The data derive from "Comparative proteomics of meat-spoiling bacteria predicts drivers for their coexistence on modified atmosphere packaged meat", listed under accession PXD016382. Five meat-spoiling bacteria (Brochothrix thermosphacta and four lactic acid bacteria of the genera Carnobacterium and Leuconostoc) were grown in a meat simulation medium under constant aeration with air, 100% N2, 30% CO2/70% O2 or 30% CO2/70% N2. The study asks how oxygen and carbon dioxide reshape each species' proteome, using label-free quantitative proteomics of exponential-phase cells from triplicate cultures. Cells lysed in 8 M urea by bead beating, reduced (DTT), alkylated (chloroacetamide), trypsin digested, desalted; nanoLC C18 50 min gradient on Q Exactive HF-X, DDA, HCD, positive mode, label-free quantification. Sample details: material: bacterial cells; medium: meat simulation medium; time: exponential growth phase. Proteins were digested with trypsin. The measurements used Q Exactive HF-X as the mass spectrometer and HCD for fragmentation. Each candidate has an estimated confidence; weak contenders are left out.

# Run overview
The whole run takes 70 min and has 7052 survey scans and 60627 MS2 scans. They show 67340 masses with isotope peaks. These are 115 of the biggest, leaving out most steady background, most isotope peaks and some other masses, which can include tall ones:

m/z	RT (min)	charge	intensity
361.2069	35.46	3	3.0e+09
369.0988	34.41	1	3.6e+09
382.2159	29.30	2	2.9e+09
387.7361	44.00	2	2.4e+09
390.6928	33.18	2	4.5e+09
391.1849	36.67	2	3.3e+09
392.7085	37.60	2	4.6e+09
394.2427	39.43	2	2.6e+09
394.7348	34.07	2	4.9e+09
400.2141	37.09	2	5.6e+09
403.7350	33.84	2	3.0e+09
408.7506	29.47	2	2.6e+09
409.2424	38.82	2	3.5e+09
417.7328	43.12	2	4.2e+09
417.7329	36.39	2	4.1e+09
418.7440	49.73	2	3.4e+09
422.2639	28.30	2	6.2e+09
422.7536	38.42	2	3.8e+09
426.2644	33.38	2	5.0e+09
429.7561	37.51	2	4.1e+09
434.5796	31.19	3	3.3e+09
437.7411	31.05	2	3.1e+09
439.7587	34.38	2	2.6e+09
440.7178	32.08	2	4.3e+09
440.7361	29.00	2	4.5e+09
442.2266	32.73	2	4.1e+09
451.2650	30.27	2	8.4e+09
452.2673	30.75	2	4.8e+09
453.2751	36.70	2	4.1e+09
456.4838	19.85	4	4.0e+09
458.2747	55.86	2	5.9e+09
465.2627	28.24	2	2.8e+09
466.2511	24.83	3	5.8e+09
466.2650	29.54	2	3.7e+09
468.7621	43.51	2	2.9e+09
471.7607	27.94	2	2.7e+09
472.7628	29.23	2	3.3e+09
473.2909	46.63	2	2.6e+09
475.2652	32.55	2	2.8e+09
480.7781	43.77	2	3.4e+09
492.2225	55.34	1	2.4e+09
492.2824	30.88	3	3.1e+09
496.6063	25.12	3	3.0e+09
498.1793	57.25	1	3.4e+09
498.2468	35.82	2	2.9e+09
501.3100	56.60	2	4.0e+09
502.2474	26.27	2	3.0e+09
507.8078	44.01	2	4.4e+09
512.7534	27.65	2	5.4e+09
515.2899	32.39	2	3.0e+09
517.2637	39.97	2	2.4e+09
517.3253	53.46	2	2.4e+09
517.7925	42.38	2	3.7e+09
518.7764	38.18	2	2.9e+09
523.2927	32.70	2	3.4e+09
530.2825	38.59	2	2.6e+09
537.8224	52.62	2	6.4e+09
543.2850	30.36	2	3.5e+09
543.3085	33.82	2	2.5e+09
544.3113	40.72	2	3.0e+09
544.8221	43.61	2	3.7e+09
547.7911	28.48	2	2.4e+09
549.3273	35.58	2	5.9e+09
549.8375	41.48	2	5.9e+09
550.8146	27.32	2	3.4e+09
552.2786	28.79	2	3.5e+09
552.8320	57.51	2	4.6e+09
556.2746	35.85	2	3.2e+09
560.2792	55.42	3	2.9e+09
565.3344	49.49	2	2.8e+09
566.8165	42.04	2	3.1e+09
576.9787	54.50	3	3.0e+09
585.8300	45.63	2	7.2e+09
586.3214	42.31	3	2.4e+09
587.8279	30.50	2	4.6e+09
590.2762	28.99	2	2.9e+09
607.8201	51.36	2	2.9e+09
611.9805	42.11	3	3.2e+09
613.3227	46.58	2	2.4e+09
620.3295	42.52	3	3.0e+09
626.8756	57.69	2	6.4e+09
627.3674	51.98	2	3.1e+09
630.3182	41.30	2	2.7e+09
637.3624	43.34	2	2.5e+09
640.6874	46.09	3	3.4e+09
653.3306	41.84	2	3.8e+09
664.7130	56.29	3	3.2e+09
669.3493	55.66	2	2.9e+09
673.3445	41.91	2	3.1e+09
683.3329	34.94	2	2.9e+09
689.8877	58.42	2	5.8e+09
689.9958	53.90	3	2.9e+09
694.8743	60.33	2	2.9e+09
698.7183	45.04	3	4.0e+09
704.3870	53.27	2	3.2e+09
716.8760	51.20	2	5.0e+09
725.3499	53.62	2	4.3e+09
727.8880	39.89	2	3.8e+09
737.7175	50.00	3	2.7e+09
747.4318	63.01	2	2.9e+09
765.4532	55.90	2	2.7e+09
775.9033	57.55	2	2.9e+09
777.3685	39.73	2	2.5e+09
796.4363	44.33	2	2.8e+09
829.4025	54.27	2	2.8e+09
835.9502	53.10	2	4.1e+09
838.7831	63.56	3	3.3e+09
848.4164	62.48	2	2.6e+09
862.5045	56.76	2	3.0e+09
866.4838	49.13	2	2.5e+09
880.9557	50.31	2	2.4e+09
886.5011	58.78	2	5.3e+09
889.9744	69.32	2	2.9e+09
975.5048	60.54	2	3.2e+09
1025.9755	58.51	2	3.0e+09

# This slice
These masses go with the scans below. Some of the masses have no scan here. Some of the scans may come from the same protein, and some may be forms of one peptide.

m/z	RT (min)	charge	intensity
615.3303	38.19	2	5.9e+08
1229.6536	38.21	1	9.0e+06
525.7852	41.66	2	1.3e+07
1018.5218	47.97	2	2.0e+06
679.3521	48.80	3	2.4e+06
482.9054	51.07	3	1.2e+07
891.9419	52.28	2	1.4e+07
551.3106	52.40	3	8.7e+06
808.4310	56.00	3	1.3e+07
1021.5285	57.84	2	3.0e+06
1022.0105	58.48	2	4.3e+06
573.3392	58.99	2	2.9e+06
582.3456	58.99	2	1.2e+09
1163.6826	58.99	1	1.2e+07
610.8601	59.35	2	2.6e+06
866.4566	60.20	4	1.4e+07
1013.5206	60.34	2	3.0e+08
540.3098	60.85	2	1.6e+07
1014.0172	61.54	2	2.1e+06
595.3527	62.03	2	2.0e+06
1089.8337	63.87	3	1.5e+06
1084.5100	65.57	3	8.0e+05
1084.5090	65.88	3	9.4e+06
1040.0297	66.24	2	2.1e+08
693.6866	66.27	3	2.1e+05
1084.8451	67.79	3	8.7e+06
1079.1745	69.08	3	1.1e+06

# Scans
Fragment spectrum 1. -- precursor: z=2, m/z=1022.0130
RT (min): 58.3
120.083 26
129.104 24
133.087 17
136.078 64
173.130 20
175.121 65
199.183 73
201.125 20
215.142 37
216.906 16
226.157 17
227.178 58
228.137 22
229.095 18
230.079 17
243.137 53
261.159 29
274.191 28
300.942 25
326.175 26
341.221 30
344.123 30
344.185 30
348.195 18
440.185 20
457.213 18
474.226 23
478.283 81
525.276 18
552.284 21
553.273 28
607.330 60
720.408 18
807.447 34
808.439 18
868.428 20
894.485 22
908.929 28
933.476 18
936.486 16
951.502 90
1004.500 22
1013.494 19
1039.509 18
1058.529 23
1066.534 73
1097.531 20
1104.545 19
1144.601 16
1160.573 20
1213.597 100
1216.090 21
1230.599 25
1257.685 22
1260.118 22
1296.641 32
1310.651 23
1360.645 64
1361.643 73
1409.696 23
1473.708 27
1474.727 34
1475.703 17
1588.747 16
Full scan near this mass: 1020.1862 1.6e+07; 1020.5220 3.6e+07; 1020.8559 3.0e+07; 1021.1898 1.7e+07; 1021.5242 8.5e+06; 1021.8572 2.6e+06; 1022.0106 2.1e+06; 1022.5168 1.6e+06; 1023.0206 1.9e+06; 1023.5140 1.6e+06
Proposed peptide: LLNNN[Deamidated]LM[Oxidation]FDGSSIEGFVR
Conf.: 85%
Next best: LLNN[Deamidated]NLM[Oxidation]FDGSSIEGFVR (confidence 10%)
The site of the modification is ambiguous.
Peaks accounted for (best match):
1213.60: y11+
951.50: y9+
478.28: y4+
199.18: a2+
1361.64: y12+ isotope
1066.53: y10+
175.12: y1+
1360.65: y12+
607.33: y5+
227.18: b2+
243.14: internal IE
215.14: internal IE-CO
807.45: y7+
1296.64: y12-CH4SO+
344.12: internal NNN[Deamidated]
341.22: b3+
908.93: y16++
553.27: b5-NH3+
274.19: y2+
1473.71: y13+
120.08: immonium F
228.14: internal LN
894.49: y8+
552.28: b5-H2O+
201.13: internal SI
173.13: internal SI-CO
1013.49: parent-NH3++
933.48: y9-H2O+
229.10: internal NN
720.41: y6+
457.21: internal LNNN[Deamidated]
230.08: internal NN[Deamidated]
1588.75: y14+

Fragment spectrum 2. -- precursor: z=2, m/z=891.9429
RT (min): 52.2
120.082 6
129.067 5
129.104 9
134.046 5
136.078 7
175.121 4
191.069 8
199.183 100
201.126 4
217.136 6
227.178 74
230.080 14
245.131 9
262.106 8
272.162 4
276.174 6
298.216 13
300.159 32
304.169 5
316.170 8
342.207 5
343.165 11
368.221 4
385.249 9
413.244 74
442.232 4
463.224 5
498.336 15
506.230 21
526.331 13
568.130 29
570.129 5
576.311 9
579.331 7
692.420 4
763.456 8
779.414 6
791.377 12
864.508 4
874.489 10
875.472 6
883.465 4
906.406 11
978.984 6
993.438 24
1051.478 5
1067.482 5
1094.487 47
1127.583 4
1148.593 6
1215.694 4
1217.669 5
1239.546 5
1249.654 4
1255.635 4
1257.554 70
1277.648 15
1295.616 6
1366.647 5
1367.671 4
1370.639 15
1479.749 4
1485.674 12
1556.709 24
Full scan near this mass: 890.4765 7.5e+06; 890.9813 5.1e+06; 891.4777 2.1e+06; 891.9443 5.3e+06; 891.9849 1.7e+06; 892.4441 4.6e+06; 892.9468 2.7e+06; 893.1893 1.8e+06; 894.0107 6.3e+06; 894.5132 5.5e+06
Proposed peptide: LIADIYTSDREPFAGD
Conf.: 99%
Next best: none in contention
Peaks accounted for:
199.18: a2+
227.18: b2+
413.24: b4+
1257.55: y11+
1094.49: y10+
300.16: internal IAD
993.44: y9+
1556.71: y14+
506.23: y5+
1277.65: b11+
1370.64: y12+
498.34: a5+
298.22: b3+
526.33: b5+
1485.67: y13+
791.38: y7+
906.41: y8+
245.13: internal PF
385.25: a4+
316.17: internal PFA
262.11: y3+
191.07: y2+
136.08: immonium Y
217.14: internal PF-CO
120.08: immonium F
134.05: y1+
463.22: internal ADIY
1239.55: y11-H2O+
129.07: internal AG
1249.65: a11+

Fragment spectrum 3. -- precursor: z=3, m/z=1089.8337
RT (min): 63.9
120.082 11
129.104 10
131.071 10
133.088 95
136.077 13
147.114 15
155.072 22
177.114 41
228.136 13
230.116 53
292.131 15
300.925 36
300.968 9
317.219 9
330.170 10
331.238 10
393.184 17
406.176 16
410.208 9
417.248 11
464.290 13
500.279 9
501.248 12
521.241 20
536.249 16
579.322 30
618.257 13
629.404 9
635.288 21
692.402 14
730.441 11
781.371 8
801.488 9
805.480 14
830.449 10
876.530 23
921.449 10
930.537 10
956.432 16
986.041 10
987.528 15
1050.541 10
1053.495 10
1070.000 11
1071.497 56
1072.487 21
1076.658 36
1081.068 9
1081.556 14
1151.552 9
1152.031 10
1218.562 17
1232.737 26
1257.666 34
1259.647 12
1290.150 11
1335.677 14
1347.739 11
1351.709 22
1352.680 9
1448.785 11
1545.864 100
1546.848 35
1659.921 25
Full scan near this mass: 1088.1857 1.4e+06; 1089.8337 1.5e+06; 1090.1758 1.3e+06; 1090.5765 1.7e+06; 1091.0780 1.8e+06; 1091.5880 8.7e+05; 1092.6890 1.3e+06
Proposed peptide: INESDMYLYPDLSTFM[Oxidation]IFPWATDSH[Oxidation]GGK
Conf.: 20%
Next best: INESDMYLYPDLSTFM[Oxidation]IFPW[Oxidation]ATDSHGGK (confidence 15%)
The site of the modification is ambiguous.
Peaks accounted for (best match):
1071.50: y10+
1218.56: y11+
536.25: y10++
956.43: y9-H2O+
147.11: y1+
136.08: immonium Y
228.14: b2+
501.25: y5+
1070.00: y19++
120.08: immonium F
1053.50: y10-H2O+
129.10: y1-H2O+
1151.55: y20++

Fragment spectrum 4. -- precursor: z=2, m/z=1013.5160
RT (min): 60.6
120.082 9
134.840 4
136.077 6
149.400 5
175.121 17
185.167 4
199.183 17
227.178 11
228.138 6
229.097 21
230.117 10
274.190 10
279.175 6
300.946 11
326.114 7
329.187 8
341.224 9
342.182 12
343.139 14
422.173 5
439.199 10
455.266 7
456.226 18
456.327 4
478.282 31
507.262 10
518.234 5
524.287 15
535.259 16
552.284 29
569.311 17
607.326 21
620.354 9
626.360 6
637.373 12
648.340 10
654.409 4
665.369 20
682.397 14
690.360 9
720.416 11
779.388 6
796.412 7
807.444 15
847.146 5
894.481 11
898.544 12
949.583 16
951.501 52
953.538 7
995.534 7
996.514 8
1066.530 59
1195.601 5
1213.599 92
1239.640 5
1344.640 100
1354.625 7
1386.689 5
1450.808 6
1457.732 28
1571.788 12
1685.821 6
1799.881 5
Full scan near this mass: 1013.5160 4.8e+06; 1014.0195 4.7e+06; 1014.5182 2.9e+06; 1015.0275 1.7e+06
Compared with scan 1, the neutral mass is about 16.99 Da lighter. Recurring here: scan 1's y4+, y5+, y6+, y7+, y8+, y9+, y10+ and y11+.
Proposed peptide: LLNNNLMFDGSSIEGFVR
Conf.: 99%
Next best: none in contention
Peaks accounted for:
1344.64: y12+
1213.60: y11+
1066.53: y10+
951.50: y9+
478.28: y4+
552.28: b5-NH3+
1457.73: y13+
229.10: internal NN
607.33: y5+
665.37: b6-NH3+
456.23: internal LNNN
569.31: b5+
199.18: a2+
175.12: y1+
807.44: y7+
343.14: internal NNN
682.40: b6+
1571.79: y14+
342.18: internal LNN
894.48: y8+
720.42: y6+
227.18: b2+
274.19: y2+
120.08: immonium F
341.22: b3+
455.27: b4+
796.41: b7-NH3+
1685.82: y15+
228.14: internal LN
1195.60: y11-H2O+

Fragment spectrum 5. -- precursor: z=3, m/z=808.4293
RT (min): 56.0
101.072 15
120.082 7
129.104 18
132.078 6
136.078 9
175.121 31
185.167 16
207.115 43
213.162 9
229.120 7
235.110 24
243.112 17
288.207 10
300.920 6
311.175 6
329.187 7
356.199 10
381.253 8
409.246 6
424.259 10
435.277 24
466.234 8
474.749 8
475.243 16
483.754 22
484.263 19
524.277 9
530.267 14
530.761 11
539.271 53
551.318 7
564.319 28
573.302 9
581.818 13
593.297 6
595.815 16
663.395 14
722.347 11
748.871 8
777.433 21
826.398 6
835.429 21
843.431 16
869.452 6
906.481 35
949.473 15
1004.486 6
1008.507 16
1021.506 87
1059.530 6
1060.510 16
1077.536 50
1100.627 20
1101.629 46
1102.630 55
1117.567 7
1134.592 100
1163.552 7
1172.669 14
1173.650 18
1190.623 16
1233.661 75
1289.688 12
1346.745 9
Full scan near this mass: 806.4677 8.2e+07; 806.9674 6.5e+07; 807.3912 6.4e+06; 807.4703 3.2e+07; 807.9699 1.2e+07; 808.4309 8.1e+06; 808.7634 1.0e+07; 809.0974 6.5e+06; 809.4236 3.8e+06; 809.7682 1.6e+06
Proposed peptide: SFTKEEINQIVIDENVEFIR
Conf.: 99%
Next best: none in contention
Peaks accounted for:
1134.59: y9+
1021.51: y8+
1233.66: y10+
539.27: b9++
1077.54: b9+
207.12: a2+
906.48: y7+
175.12: y1+
564.32: y4+
235.11: b2+
435.28: y3+
835.43: b7+
777.43: y6+
243.11: internal NQ
475.24: b8++
185.17: internal IV-CO
1190.62: b10+
1060.51: b9-NH3+
595.82: b10++
101.07: immonium Q
949.47: b8+
530.27: b9-H2O++
663.40: y5+
1289.69: b11+
722.35: b6+
530.76: b9-NH3++
356.20: internal INQ
288.21: y2+
213.16: internal IV
1346.75: y11+
466.23: b8-H2O++
229.12: internal ID
120.08: immonium F
1117.57: y9-NH3+
593.30: b5+
1059.53: b9-H2O+
1004.49: y8-NH3+

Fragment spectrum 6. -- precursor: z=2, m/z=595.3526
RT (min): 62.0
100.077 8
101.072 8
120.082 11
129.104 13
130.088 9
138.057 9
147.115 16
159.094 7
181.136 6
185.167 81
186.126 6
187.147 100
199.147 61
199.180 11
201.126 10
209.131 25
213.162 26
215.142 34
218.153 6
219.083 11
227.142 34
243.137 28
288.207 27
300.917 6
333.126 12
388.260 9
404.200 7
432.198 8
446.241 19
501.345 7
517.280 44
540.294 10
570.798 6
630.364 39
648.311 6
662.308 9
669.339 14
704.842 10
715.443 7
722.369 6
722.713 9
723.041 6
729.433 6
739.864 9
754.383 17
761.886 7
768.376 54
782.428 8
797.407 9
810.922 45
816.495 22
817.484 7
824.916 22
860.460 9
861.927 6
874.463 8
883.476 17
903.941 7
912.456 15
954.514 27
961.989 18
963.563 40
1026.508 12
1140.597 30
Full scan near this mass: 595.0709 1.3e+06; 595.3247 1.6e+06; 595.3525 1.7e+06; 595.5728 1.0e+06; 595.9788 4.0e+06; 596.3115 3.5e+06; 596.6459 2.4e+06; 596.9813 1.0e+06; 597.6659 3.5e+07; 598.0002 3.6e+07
Proposed peptide: [Delta:H(2)C(2)]-VTFTDVLGAIK
Conf.: 80%
Next best: none in contention
Peaks accounted for:
199.15: a2+
963.56: y9+
227.14: b2+
209.13: b2-H2O+
816.50: y8+
147.12: y1+
129.10: y1-H2O+
120.08: immonium F
130.09: y1-NH3+
388.26: y4+
715.44: y7+
501.35: y5+

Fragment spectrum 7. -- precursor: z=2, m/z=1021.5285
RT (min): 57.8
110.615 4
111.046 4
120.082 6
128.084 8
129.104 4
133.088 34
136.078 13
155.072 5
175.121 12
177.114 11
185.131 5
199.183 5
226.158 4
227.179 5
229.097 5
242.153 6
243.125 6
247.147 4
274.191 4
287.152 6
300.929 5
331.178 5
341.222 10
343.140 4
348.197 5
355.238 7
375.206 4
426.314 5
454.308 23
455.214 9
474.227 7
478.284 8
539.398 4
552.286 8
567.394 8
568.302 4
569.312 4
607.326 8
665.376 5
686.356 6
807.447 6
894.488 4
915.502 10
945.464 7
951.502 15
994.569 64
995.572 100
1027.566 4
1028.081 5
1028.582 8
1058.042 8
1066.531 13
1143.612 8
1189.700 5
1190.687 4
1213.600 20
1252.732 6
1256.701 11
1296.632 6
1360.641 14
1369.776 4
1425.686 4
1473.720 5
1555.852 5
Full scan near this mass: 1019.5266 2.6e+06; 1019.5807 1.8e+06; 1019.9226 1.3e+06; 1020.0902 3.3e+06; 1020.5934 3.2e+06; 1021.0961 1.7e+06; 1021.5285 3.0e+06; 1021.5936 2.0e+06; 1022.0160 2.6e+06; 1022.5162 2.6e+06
Relative to scan 1, this peptide measures about 0.97 Da lighter. The peaks in common include scan 1's y5+, y7+, y8+, y9+, y10+, y11+, y12+ and y13+.
Proposed peptide: LLNNNLM[Oxidation]FDGSSIEGFVR
Conf.: 90%
Next best: none in contention
Peaks accounted for:
1213.60: y11+
951.50: y9+
1360.64: y12+
1066.53: y10+
175.12: y1+
341.22: b3+
478.28: y4+
552.29: b5-NH3+
607.33: y5+
1296.63: y12-CH4SO+
120.08: immonium F
807.45: y7+
199.18: a2+
1473.72: y13+
227.18: b2+
665.38: b6-NH3+
343.14: internal NNN
894.49: y8+
569.31: b5+
274.19: y2+

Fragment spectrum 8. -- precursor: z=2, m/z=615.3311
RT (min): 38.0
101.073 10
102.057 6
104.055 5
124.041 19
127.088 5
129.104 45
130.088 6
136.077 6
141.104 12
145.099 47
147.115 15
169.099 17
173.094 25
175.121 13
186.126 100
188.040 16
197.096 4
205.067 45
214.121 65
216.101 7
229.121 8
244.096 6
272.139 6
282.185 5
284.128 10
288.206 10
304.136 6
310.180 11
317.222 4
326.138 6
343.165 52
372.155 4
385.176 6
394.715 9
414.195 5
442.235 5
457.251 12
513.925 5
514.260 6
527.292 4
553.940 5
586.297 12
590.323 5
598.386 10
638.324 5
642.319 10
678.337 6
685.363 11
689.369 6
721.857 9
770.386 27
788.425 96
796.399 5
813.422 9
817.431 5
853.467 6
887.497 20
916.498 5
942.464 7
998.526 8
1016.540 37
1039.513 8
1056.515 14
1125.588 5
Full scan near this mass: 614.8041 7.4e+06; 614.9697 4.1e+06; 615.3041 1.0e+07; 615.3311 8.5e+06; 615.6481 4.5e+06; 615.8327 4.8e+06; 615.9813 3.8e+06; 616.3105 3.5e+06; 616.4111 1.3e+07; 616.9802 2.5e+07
Proposed peptide: NVEVPTSQLDK
Conf.: 99%
Next best: none in contention
Peaks accounted for:
186.13: a2+
788.43: y7+
214.12: b2+
343.17: b3+
129.10: y1-H2O+
1016.54: y9+
887.50: y8+
147.12: y1+
101.07: immonium Q
642.32: internal PTSQLD
394.72: y7++
229.12: internal VE
998.53: y9-H2O+
216.10: internal SQ
130.09: y1-NH3+
326.14: b3-NH3+
102.06: immonium E
442.24: b4+
590.32: y5+
197.10: b2-NH3+
527.29: internal PTSQL
Probable co-eluting peptide: TANEQVEFYK, 2+, precursor 614.80. Ions: b2+ 173.09, y2+ 310.18, y3+ 457.25, y4+ 586.30, y5+ 685.36, y6+ 813.42, y7+ 942.46, y8+ 1056.52

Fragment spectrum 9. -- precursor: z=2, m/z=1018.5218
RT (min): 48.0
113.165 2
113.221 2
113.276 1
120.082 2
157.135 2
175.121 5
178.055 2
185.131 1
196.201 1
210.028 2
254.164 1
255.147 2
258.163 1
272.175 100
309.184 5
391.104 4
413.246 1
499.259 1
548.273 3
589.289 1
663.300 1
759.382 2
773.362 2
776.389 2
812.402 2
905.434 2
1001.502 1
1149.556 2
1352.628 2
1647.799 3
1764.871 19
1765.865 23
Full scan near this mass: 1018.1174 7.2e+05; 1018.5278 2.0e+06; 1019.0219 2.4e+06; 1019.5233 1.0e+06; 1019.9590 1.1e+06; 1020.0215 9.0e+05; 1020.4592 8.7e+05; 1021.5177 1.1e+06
Proposed peptide: LIADIYTSDREPFAGDPR
Conf.: 90%
Next best: none in contention
Peaks accounted for:
272.18: y2+
1765.87: b16+ isotope
1764.87: b16+
175.12: y1+
905.43: y16++
812.40: y14++
255.15: y2-NH3+
120.08: immonium F
157.14: internal IA-CO
759.38: y7+
254.16: y2-H2O+
185.13: internal IA
413.25: b4+

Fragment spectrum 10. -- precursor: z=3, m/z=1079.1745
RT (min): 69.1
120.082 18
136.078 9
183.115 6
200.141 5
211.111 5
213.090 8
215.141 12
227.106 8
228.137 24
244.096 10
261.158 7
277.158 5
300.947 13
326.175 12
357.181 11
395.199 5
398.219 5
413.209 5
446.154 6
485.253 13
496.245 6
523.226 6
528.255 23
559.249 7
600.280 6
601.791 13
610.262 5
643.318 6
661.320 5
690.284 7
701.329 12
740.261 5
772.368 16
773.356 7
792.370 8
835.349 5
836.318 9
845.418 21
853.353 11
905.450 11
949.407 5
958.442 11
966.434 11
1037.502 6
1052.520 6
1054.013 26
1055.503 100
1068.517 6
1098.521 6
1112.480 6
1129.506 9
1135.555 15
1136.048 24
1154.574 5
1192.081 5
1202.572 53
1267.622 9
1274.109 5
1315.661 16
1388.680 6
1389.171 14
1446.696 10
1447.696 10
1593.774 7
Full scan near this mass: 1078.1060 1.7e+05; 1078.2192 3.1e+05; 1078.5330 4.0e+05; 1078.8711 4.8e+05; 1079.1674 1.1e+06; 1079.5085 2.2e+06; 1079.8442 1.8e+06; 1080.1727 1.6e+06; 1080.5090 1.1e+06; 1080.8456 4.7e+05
Proposed peptide: INESDMYLYPDLSTFMIFPWATDSHGGK
Conf.: 99%
Next best: none in contention
Peaks accounted for:
1055.50: y10+
1202.57: y11+
1054.01: y19++
1136.05: y20++ isotope
228.14: b2+
528.26: y10++
120.08: immonium F
772.37: y8+
1315.66: y12+
1135.56: y20++
485.25: y5+
601.79: y11++
326.18: internal PDL
701.33: y7+
357.18: b3+
958.44: y9+
966.43: b8+
853.35: b7+
244.10: internal NE
1447.70: y13+ isotope
1446.70: y13+
1129.51: b9+
836.32: b7-NH3+
136.08: immonium Y
213.09: internal PD
261.16: y3+
1593.77: y14+
690.28: b6+
446.15: internal NESD
600.28: y6+
523.23: internal DMYL
1112.48: b9-NH3+
949.41: b8-NH3+
413.21: internal PDLS
398.22: y4+
1192.08: y21++
200.14: a2+
277.16: internal YL
211.11: b2-NH3+

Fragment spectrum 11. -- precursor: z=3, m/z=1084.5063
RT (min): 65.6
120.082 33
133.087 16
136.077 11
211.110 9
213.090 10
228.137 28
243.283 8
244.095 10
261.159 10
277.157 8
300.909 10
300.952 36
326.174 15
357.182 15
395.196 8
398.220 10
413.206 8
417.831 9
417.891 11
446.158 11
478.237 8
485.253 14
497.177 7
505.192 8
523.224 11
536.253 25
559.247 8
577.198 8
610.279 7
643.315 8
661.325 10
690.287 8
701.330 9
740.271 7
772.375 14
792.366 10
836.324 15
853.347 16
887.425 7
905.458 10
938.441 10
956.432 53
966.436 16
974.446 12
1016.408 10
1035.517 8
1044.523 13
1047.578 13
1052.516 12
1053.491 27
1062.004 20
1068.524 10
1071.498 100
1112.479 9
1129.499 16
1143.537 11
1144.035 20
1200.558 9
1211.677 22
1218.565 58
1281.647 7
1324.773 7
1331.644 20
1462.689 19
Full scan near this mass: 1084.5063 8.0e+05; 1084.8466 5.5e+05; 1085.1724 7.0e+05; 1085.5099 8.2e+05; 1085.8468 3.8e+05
Compared with scan 10, the neutral mass is about 16.00 Da heavier. Recurring here: scan 10's b7+, b8+, b9+, y3+, y4+, y5+, y7+ and y8+. Shifted by that mass, divided by the ion's charge: that scan's y9+ to 974.45, y10+ to 1071.50, y10++ to 536.25, y11+ to 1218.57, y12+ to 1331.64.
Proposed peptide: INESDMYLYPDLSTFMIFPW[Oxidation]ATDSHGGK
Conf.: 98%
Next best: none in contention
Peaks accounted for:
1071.50: y10+
1218.57: y11+
956.43: y9-H2O+
120.08: immonium F
228.14: b2+
1053.49: y10-H2O+
536.25: y10++
1144.04: y20++ isotope
1062.00: y19++
1331.64: y12+
1462.69: y13+
1129.50: b9+
853.35: b7+
966.44: b8+
326.17: internal PDL
357.18: b3+
836.32: b7-NH3+
485.25: y5+
772.38: y8+
974.45: y9+
136.08: immonium Y
446.16: internal NESD
1143.54: y20++
244.10: internal NE
213.09: internal PD
938.44: a8+
261.16: y3+
398.22: y4+
661.33: internal PDLSTF
1112.48: b9-NH3+
211.11: b2-NH3+
1200.56: y11-H2O+
701.33: y7+
690.29: b6+
559.25: b5+
413.21: internal PDLS
277.16: internal YL
497.18: internal SDMY

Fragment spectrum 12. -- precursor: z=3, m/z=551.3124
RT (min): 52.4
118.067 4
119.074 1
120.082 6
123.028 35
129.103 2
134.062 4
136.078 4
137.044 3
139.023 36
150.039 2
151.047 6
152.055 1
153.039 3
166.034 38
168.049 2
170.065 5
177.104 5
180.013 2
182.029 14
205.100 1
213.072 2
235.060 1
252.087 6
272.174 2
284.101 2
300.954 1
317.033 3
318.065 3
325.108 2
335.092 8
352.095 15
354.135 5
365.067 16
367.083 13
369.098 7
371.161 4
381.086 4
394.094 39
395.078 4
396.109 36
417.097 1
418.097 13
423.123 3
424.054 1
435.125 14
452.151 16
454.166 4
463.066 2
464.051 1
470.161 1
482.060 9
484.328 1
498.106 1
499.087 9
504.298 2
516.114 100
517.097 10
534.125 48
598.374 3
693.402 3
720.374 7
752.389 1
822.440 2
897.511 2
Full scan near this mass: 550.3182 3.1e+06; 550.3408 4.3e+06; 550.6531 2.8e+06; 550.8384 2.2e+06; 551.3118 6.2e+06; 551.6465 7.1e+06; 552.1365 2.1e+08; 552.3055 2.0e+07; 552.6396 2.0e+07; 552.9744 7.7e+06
Proposed peptide: KVGMIFQSYNLVPR
Conf.: 60%
Next best: none in contention
Peaks accounted for:
120.08: immonium F
136.08: immonium Y
598.37: y5+
272.17: y2+
484.33: y4+

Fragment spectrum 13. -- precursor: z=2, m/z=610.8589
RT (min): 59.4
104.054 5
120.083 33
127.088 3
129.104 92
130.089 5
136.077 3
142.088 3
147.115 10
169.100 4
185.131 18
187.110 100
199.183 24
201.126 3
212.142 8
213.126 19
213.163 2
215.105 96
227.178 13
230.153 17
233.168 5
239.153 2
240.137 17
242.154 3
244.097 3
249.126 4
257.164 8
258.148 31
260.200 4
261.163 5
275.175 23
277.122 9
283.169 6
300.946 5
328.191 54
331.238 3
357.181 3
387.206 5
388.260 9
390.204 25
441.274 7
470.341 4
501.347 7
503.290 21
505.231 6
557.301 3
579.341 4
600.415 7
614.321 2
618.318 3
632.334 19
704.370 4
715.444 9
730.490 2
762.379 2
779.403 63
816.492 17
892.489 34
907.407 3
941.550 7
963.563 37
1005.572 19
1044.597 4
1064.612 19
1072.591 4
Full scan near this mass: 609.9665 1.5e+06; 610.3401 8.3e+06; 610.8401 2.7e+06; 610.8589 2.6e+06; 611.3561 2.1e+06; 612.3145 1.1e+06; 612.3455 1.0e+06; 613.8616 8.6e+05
Proposed peptide: [Carbamidomethyl]-VTFTDVLGAIK
Conf.: 85%
Next best: none in contention
Peaks accounted for:
129.10: a1+
328.19: internal DVL
963.56: y9+
120.08: immonium F
258.15: b2+
1064.61: y10+
240.14: b2-H2O+
816.49: y8+
230.15: a2+
147.12: y1+
388.26: y4+
715.44: y7+
600.42: y6+
501.35: y5+
130.09: y1-NH3+
387.21: b3-H2O+
260.20: y2+
242.15: internal LGA
331.24: y3+

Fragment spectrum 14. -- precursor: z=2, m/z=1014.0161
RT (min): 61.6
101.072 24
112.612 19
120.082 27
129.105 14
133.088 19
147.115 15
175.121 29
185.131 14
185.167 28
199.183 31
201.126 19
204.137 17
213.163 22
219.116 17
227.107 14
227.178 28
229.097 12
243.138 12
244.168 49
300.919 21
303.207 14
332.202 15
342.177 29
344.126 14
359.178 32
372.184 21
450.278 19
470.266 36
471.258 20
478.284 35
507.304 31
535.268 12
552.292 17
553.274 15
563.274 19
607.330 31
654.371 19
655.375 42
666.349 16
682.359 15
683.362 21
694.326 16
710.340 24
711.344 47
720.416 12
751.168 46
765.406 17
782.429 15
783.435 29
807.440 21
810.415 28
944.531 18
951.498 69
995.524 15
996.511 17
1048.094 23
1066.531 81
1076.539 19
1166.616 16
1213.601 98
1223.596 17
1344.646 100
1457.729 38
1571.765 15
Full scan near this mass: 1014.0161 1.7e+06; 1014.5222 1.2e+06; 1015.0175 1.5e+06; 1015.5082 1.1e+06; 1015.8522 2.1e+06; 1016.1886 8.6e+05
Relative to scan 4, this peptide measures about 1.00 Da heavier. Shared peaks include scan 4's y6+, y7+, y9+, y10+, y11+, y12+, y13+ and y14+.
Proposed peptide: LLN[Deamidated]NNLMFDGSSIEGFVR
Conf.: 60%
Next best: LLNN[Deamidated]NLMFDGSSIEGFVR (confidence 30%)
The site of the modification is ambiguous.
Peaks accounted for (best match):
1344.65: y12+
1213.60: y11+
1066.53: y10+
951.50: y9+
1457.73: y13+
478.28: y4+
359.18: internal NLM
607.33: y5+
199.18: a2+
175.12: y1+
227.18: b2+
120.08: immonium F
807.44: y7+
552.29: b5-H2O+
666.35: b6-NH3+
553.27: b5-NH3+
1571.77: y14+
344.13: internal N[Deamidated]NN
720.42: y6+

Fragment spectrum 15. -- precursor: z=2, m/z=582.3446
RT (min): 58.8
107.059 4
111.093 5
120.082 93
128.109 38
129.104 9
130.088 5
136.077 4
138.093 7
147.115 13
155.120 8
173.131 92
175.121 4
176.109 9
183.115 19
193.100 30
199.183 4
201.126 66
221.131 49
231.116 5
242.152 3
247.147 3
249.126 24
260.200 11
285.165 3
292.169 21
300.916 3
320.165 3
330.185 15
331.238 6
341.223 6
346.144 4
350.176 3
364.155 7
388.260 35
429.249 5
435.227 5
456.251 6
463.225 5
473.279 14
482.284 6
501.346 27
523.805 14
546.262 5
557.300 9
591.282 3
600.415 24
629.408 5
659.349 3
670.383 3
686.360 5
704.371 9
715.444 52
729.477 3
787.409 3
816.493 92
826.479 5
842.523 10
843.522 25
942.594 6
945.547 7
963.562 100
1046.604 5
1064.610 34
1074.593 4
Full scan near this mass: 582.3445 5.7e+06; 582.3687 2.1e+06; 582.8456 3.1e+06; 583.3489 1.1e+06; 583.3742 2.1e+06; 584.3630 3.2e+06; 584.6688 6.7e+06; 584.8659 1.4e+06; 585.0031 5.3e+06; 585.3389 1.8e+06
Relative to scan 13, this peptide measures about 57.03 Da lighter. The peaks in common include scan 13's y3+, y4+, y5+, y6+, y7+, y8+, y9+ and y10+. Shifted by that mass: that scan's b2+ to 201.13.
Proposed peptide: VTFTDVLGAIK
Conf.: 99%
Next best: none in contention
Peaks accounted for:
963.56: y9+
120.08: immonium F
173.13: a2+
816.49: y8+
201.13: b2+
715.44: y7+
221.13: internal TF-CO
388.26: y4+
1064.61: y10+
501.35: y5+
249.13: internal TF
600.42: y6+
183.12: b2-H2O+
330.19: b3-H2O+
473.28: y9-H2O++
523.81: y10-H2O++
147.12: y1+
260.20: y2+
129.10: y1-H2O+
945.55: y9-H2O+
364.16: internal FTD
341.22: internal VLGA
482.28: y9++
331.24: y3+
1046.60: y10-H2O+
231.12: internal TF-H2O
130.09: y1-NH3+
546.26: b5-H2O+
463.23: internal FTDV
346.14: internal FTD-H2O
242.15: internal LGA
350.18: internal TFT

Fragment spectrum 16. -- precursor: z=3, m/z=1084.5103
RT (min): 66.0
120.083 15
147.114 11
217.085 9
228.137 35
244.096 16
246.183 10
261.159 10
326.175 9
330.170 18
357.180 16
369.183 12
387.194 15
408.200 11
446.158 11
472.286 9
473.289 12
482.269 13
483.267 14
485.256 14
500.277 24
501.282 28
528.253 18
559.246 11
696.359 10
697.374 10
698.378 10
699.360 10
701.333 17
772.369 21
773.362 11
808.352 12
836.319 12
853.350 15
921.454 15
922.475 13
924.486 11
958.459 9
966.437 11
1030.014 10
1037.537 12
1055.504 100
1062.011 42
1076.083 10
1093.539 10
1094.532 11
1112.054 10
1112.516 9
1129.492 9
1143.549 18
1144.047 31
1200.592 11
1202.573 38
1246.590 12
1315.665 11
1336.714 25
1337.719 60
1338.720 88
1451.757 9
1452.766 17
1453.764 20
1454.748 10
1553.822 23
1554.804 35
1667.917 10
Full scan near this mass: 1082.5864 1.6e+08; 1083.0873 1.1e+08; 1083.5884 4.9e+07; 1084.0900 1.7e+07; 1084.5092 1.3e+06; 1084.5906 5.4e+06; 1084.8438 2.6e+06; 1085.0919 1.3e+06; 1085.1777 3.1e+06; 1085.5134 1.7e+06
Same precursor as scan 11 and at about the same time. A modification may sit on another residue here, which would move the fragments between the two sites. The peaks in common include that scan's b8+, b9+, y3+, y5+, y7+, y8+, y19++ and y20++.
Proposed peptide: INESDMYLYPDLSTFM[Oxidation]IFPWATDSHGGK
Conf.: 99%
Next best: none in contention
Peaks accounted for:
1055.50: y10+
1062.01: y19++
1202.57: y11+
228.14: b2+
1144.05: y20++ isotope
772.37: y8+
528.25: y10++
1143.55: y20++
701.33: y7+
357.18: b3+
853.35: b7+
120.08: immonium F
485.26: y5+
836.32: b7-NH3+
1315.67: y12+
966.44: b8+
408.20: internal MYL
147.11: y1+
559.25: b5+
446.16: internal NESD
261.16: y3+
1030.01: y19-CH4SO++
958.46: y9+
1129.49: b9+
326.18: internal PDL

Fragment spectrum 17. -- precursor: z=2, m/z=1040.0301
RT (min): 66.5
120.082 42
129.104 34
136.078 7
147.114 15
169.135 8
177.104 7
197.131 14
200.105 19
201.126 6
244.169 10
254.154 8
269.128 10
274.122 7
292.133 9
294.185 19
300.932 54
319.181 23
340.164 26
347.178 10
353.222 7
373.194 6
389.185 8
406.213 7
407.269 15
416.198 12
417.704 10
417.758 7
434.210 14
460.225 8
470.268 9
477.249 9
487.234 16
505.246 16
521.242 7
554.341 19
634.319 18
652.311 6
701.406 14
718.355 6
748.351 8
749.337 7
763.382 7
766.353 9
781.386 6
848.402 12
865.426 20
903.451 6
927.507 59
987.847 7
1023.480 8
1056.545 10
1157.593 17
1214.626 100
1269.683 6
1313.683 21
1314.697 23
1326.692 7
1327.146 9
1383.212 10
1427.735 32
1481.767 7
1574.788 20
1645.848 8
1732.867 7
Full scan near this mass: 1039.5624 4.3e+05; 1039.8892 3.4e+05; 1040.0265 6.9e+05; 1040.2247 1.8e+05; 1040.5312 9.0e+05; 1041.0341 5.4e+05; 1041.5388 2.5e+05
Proposed peptide: AAGFSAFNVGTEPEFFLFK
Conf.: 99%
Next best: none in contention
Peaks accounted for:
1214.63: y10+
927.51: y7+
120.08: immonium F
129.10: y1-H2O+
1427.74: y12+
1314.70: y11+ isotope
319.18: a4+
1313.68: y11+
1574.79: y13+
865.43: b9+
294.19: y2+
200.11: b3+
554.34: y4+
1157.59: y9+
487.23: b6-H2O+
505.25: b6+
407.27: y3+
147.11: y1+
434.21: b5+
701.41: y5+
848.40: b9-NH3+
416.20: b5-H2O+
1056.55: y8+
347.18: b4+
477.25: a6+
766.35: b8+
292.13: internal GFS
1023.48: b11+
748.35: b8-H2O+
1645.85: y14+
521.24: internal PEFF
749.34: b8-NH3+
1732.87: y15+
406.21: a5+
274.12: internal GFS-H2O
652.31: b7+

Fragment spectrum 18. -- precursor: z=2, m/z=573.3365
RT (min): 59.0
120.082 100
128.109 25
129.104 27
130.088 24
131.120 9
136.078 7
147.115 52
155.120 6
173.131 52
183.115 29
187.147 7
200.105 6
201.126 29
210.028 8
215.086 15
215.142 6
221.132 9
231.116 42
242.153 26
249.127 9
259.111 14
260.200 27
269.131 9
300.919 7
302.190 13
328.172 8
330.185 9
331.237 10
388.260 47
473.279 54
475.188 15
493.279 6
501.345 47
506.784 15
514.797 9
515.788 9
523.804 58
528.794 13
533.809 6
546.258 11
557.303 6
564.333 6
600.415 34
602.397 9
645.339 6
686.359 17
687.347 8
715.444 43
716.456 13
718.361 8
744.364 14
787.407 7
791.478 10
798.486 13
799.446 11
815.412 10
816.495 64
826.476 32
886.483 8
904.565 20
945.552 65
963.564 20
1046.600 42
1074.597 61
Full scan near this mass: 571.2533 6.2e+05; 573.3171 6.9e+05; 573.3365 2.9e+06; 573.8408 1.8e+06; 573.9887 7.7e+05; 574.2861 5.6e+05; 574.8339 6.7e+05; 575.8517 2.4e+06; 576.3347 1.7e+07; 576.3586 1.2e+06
Compared with scan 15, the neutral mass is about 18.02 Da lighter. Recurring here: that scan's b2+, y1+, y2+, y3+, y4+, y5+, y6+ and y7+. Shifted by that mass, divided by the ion's charge: that scan's y8+ to 798.49, y9+ to 945.55, y9++ to 473.28, y10+ to 1046.60.
Proposed peptide: VTFT[Dehydrated]DVLGAIK
Conf.: 75%
Next best: VT[Dehydrated]FTDVLGAIK (confidence 5%)
The site of the modification is ambiguous.
Peaks accounted for (best match):
120.08: immonium F
945.55: y9+
523.80: y10++
473.28: y9++
173.13: a2+
147.12: y1+
388.26: y4+
501.35: y5+
715.44: y7+
1046.60: y10+
231.12: internal FT[Dehydrated]
600.42: y6+
183.12: b2-H2O+
201.13: b2+
129.10: y1-H2O+
260.20: y2+
242.15: internal LGA
130.09: y1-NH3+
798.49: y8+
546.26: b5+
331.24: y3+
249.13: internal TF
514.80: y10-H2O++
330.19: b3-H2O+
221.13: internal TF-CO
886.48: b9+
645.34: b6+
564.33: parent-H2O++

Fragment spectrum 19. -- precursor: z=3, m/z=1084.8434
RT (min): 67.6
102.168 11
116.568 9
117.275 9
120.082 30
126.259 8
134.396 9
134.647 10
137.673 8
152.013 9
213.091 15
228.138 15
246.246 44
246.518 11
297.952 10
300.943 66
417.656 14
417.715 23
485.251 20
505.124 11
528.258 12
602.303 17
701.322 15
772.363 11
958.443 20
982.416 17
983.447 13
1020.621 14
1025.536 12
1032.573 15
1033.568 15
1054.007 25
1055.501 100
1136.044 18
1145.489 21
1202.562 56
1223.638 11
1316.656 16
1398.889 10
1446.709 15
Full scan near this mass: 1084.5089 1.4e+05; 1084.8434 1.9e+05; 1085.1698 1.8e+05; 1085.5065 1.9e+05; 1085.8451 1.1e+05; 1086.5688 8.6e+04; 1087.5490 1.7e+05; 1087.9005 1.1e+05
Proposed peptide: INESDM[Oxidation]YLYPDLSTFMIFPWATDSHGGK picked at isotope +1
Conf.: 90%
Next best: none in contention
Peaks accounted for:
1055.50: y10+
1202.56: y11+
120.08: immonium F
1054.01: y19++
1145.49: b9+
958.44: y9+
485.25: y5+
982.42: b8+
701.32: y7+
228.14: b2+
1446.71: y13+
528.26: y10++
772.36: y8+

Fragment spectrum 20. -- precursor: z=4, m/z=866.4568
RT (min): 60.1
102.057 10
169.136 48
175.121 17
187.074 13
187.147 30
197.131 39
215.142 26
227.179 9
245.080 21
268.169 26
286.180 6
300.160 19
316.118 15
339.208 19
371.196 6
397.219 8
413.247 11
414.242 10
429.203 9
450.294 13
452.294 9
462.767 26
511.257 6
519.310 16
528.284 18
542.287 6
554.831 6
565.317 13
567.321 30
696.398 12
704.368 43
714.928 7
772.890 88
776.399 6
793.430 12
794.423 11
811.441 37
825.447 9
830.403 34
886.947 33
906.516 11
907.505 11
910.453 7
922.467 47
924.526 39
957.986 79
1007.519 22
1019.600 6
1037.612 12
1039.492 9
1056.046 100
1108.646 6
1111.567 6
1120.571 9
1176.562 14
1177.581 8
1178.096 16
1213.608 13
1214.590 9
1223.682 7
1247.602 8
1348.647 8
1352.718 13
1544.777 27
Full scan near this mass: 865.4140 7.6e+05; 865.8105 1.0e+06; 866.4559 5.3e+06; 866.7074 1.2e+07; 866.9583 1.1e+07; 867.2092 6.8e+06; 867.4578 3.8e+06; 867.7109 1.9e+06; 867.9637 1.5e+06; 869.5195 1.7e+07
Proposed peptide: TLAQNPSVLLADEPVAALDPVTAHEVMDDFKR
Conf.: 99%
Next best: none in contention
Peaks accounted for:
1056.05: y19++
772.89: y13++
957.99: y17++
922.47: y16++
704.37: y19+++
924.53: b9+
197.13: b2-H2O+
811.44: b8+
830.40: y14++
886.95: y15++
567.32: internal PVAALD
187.15: a2+
1544.78: y13+
215.14: b2+
268.17: b3-H2O+
1007.52: y18++
245.08: internal DE
339.21: internal PVAA
300.16: internal LAD
528.28: b5+
175.12: y1+
316.12: internal ADE
1176.56: y9+
565.32: y4+
187.07: internal AD
1213.61: y22++
1352.72: b13+
1037.61: b10+
793.43: b8-H2O+
413.25: internal LLAD
907.51: b9-NH3+
906.52: b9-H2O+
414.24: b4+
102.06: immonium E
227.18: internal LL
1039.49: y8+
452.29: internal PVAAL
429.20: internal LADE
1120.57: y20++
1247.60: y10+
1348.65: y11+
1223.68: b12+
910.45: y7+
511.26: b5-NH3+
1019.60: b10-H2O+
286.18: b3+
371.20: internal AALD
1108.65: b11+
1111.57: y20-H2O++

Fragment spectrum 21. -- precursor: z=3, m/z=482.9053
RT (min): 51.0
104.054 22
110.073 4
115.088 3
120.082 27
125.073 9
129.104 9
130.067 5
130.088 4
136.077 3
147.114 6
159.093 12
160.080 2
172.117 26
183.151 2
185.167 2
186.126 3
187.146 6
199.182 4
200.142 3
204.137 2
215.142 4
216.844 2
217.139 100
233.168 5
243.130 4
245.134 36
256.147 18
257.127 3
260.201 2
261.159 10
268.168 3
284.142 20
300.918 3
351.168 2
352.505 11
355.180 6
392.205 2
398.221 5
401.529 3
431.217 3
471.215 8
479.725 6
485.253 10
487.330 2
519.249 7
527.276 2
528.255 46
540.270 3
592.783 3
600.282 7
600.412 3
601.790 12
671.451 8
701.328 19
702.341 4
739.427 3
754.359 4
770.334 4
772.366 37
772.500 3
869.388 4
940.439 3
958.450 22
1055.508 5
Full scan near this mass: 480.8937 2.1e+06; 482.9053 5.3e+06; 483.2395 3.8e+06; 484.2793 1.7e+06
Against scan 10, this peptide measures about 1788.81 Da lighter. Shared peaks include scan 10's y5+, y6+, y7+, y8+, y9+, y10+, y10++ and y11++.
Proposed peptide: MIFPWATDSHGGK
Conf.: 99%
Next best: none in contention
Peaks accounted for:
217.14: a2+
528.26: y10++
772.37: y8+
245.13: b2+
120.08: immonium F
958.45: y9+
104.05: immonium M
284.14: internal PW
701.33: y7+
256.15: internal PW-CO
159.09: immonium W
601.79: y11++
352.51: y10+++
485.25: y5+
261.16: y3+
129.10: y1-H2O+
471.22: y9-NH3++
519.25: y10-H2O++
600.28: y6+
355.18: internal PWA
147.11: y1+
479.73: y9++
1055.51: y10+
398.22: y4+
754.36: y8-H2O+
110.07: immonium H
243.13: y5++
130.09: y1-NH3+
431.22: internal FPW
401.53: y11+++
940.44: y9-H2O+
592.78: y11-H2O++
186.13: y2-H2O+
392.21: b3+
204.14: y2+
351.17: y7++

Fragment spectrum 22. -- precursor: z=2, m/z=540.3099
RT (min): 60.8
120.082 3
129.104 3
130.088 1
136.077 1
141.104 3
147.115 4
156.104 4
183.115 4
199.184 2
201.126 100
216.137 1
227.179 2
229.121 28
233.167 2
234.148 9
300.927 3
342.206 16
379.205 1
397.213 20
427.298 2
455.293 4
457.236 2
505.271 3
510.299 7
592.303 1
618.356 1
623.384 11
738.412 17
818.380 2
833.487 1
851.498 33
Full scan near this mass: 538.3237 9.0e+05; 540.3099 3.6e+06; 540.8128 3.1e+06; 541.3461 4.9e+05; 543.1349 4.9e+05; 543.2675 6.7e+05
Proposed peptide: DILDLIYSK
Conf.: 99%
Next best: none in contention
Peaks accounted for:
201.13: a2+
851.50: y7+
229.12: b2+
397.21: y3+
738.41: y6+
342.21: b3+
623.38: y5+
234.15: y2+
510.30: y4+
147.12: y1+
455.29: internal ILDL
505.27: internal DLIY
129.10: y1-H2O+
457.24: b4+
199.18: internal IL-CO
227.18: internal IL
136.08: immonium Y
216.14: y2-H2O+
379.21: y3-H2O+
130.09: y1-NH3+
833.49: y7-H2O+

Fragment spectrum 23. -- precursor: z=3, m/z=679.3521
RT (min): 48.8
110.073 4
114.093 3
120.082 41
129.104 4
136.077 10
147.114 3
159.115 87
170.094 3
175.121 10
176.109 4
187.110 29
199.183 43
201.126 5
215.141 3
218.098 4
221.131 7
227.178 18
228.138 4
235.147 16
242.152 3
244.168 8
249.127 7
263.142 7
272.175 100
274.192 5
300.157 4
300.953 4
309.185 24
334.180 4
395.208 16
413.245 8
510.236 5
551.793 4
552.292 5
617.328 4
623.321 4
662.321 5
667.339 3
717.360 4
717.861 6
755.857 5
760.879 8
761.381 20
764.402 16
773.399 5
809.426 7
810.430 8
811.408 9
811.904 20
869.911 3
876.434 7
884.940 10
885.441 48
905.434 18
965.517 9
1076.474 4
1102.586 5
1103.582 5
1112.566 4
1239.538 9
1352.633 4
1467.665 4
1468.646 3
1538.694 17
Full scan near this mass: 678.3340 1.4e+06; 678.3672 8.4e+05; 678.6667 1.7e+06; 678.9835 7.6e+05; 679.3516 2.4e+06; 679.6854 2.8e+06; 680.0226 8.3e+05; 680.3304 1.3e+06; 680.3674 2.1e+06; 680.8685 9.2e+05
The same neutral mass as scan 9, in a different charge state. Shared peaks include scan 9's b4+, y1+, y2+ and y16++.
Proposed peptide: LIADIYTSDREPFAGDPR
Conf.: 90%
Next best: none in contention
Peaks accounted for:
272.18: y2+
199.18: a2+
120.08: immonium F
761.38: b13++
905.43: y16++
227.18: b2+
136.08: immonium Y
175.12: y1+
413.25: b4+
249.13: y5-H2O++
755.86: y13++
300.16: internal IAD
869.91: y15++

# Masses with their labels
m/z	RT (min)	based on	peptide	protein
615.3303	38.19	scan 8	NVEVPTSQLDK	glnA
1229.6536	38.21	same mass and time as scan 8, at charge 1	NVEVPTSQLDK	glnA
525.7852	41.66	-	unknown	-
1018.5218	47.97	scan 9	LIADIYTSDREPFAGDPR	glnA
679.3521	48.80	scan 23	LIADIYTSDREPFAGDPR	glnA
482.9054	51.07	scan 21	MIFPWATDSHGGK	glnA
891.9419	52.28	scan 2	LIADIYTSDREPFAGD	glnA
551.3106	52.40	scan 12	KVGMIFQSYNLVPR (uncertain)	phnC, if the peptide is right
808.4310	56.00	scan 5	SFTKEEINQIVIDENVEFIR	glnA
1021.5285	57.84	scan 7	LLNNNLM[Oxidation]FDGSSIEGFVR	glnA
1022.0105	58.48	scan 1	LLNNN[Deamidated]LM[Oxidation]FDGSSIEGFVR (site uncertain)	glnA
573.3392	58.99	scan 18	VTFT[Dehydrated]DVLGAIK (site uncertain)	glnA
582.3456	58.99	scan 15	VTFTDVLGAIK	glnA
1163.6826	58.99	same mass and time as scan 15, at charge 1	VTFTDVLGAIK	glnA
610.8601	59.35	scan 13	[Carbamidomethyl]-VTFTDVLGAIK	glnA
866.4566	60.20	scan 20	TLAQNPSVLLADEPVAALDPVTAHEVMDDFKR	phnC
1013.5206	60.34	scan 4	LLNNNLMFDGSSIEGFVR	glnA
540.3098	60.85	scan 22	DILDLIYSK	phnC
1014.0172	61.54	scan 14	LLN[Deamidated]NNLMFDGSSIEGFVR (site uncertain)	glnA
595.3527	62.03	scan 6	[Delta:H(2)C(2)]-VTFTDVLGAIK (uncertain)	glnA, if the peptide is right
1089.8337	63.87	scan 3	INESDMYLYPDLSTFM[Oxidation]IFPWATDSH[Oxidation]GGK (only a guess)	glnA, if the peptide is right
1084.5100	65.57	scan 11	INESDMYLYPDLSTFMIFPW[Oxidation]ATDSHGGK	glnA
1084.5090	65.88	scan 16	INESDMYLYPDLSTFM[Oxidation]IFPWATDSHGGK	glnA
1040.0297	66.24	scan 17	AAGFSAFNVGTEPEFFLFK	glnA
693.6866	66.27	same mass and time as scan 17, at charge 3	AAGFSAFNVGTEPEFFLFK	glnA
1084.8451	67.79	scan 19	INESDM[Oxidation]YLYPDLSTFMIFPWATDSHGGK picked at isotope +1	glnA
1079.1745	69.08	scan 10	INESDMYLYPDLSTFMIFPWATDSHGGK	glnA

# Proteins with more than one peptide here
- Scans 1, 2, 4, 5, 7, 8, 9, 10, 11, 13, 14, 15, 16, 17, 18, 19, 21 and 23: 9 peptides of Glutamine synthetase (glnA, A0AB35FXQ4). These scans cover residues 5-92, 96-113 and 125-143 of its 448 residues. Scans 3 and 6 may belong here too.
- Scans 20 and 22: 2 peptides of Phosphonate ABC transporter ATP-binding protein (phnC, A0AB35FWB8). These scans cover residues 159-190 and 236-244 of its 249 residues. Scan 12 may belong here too.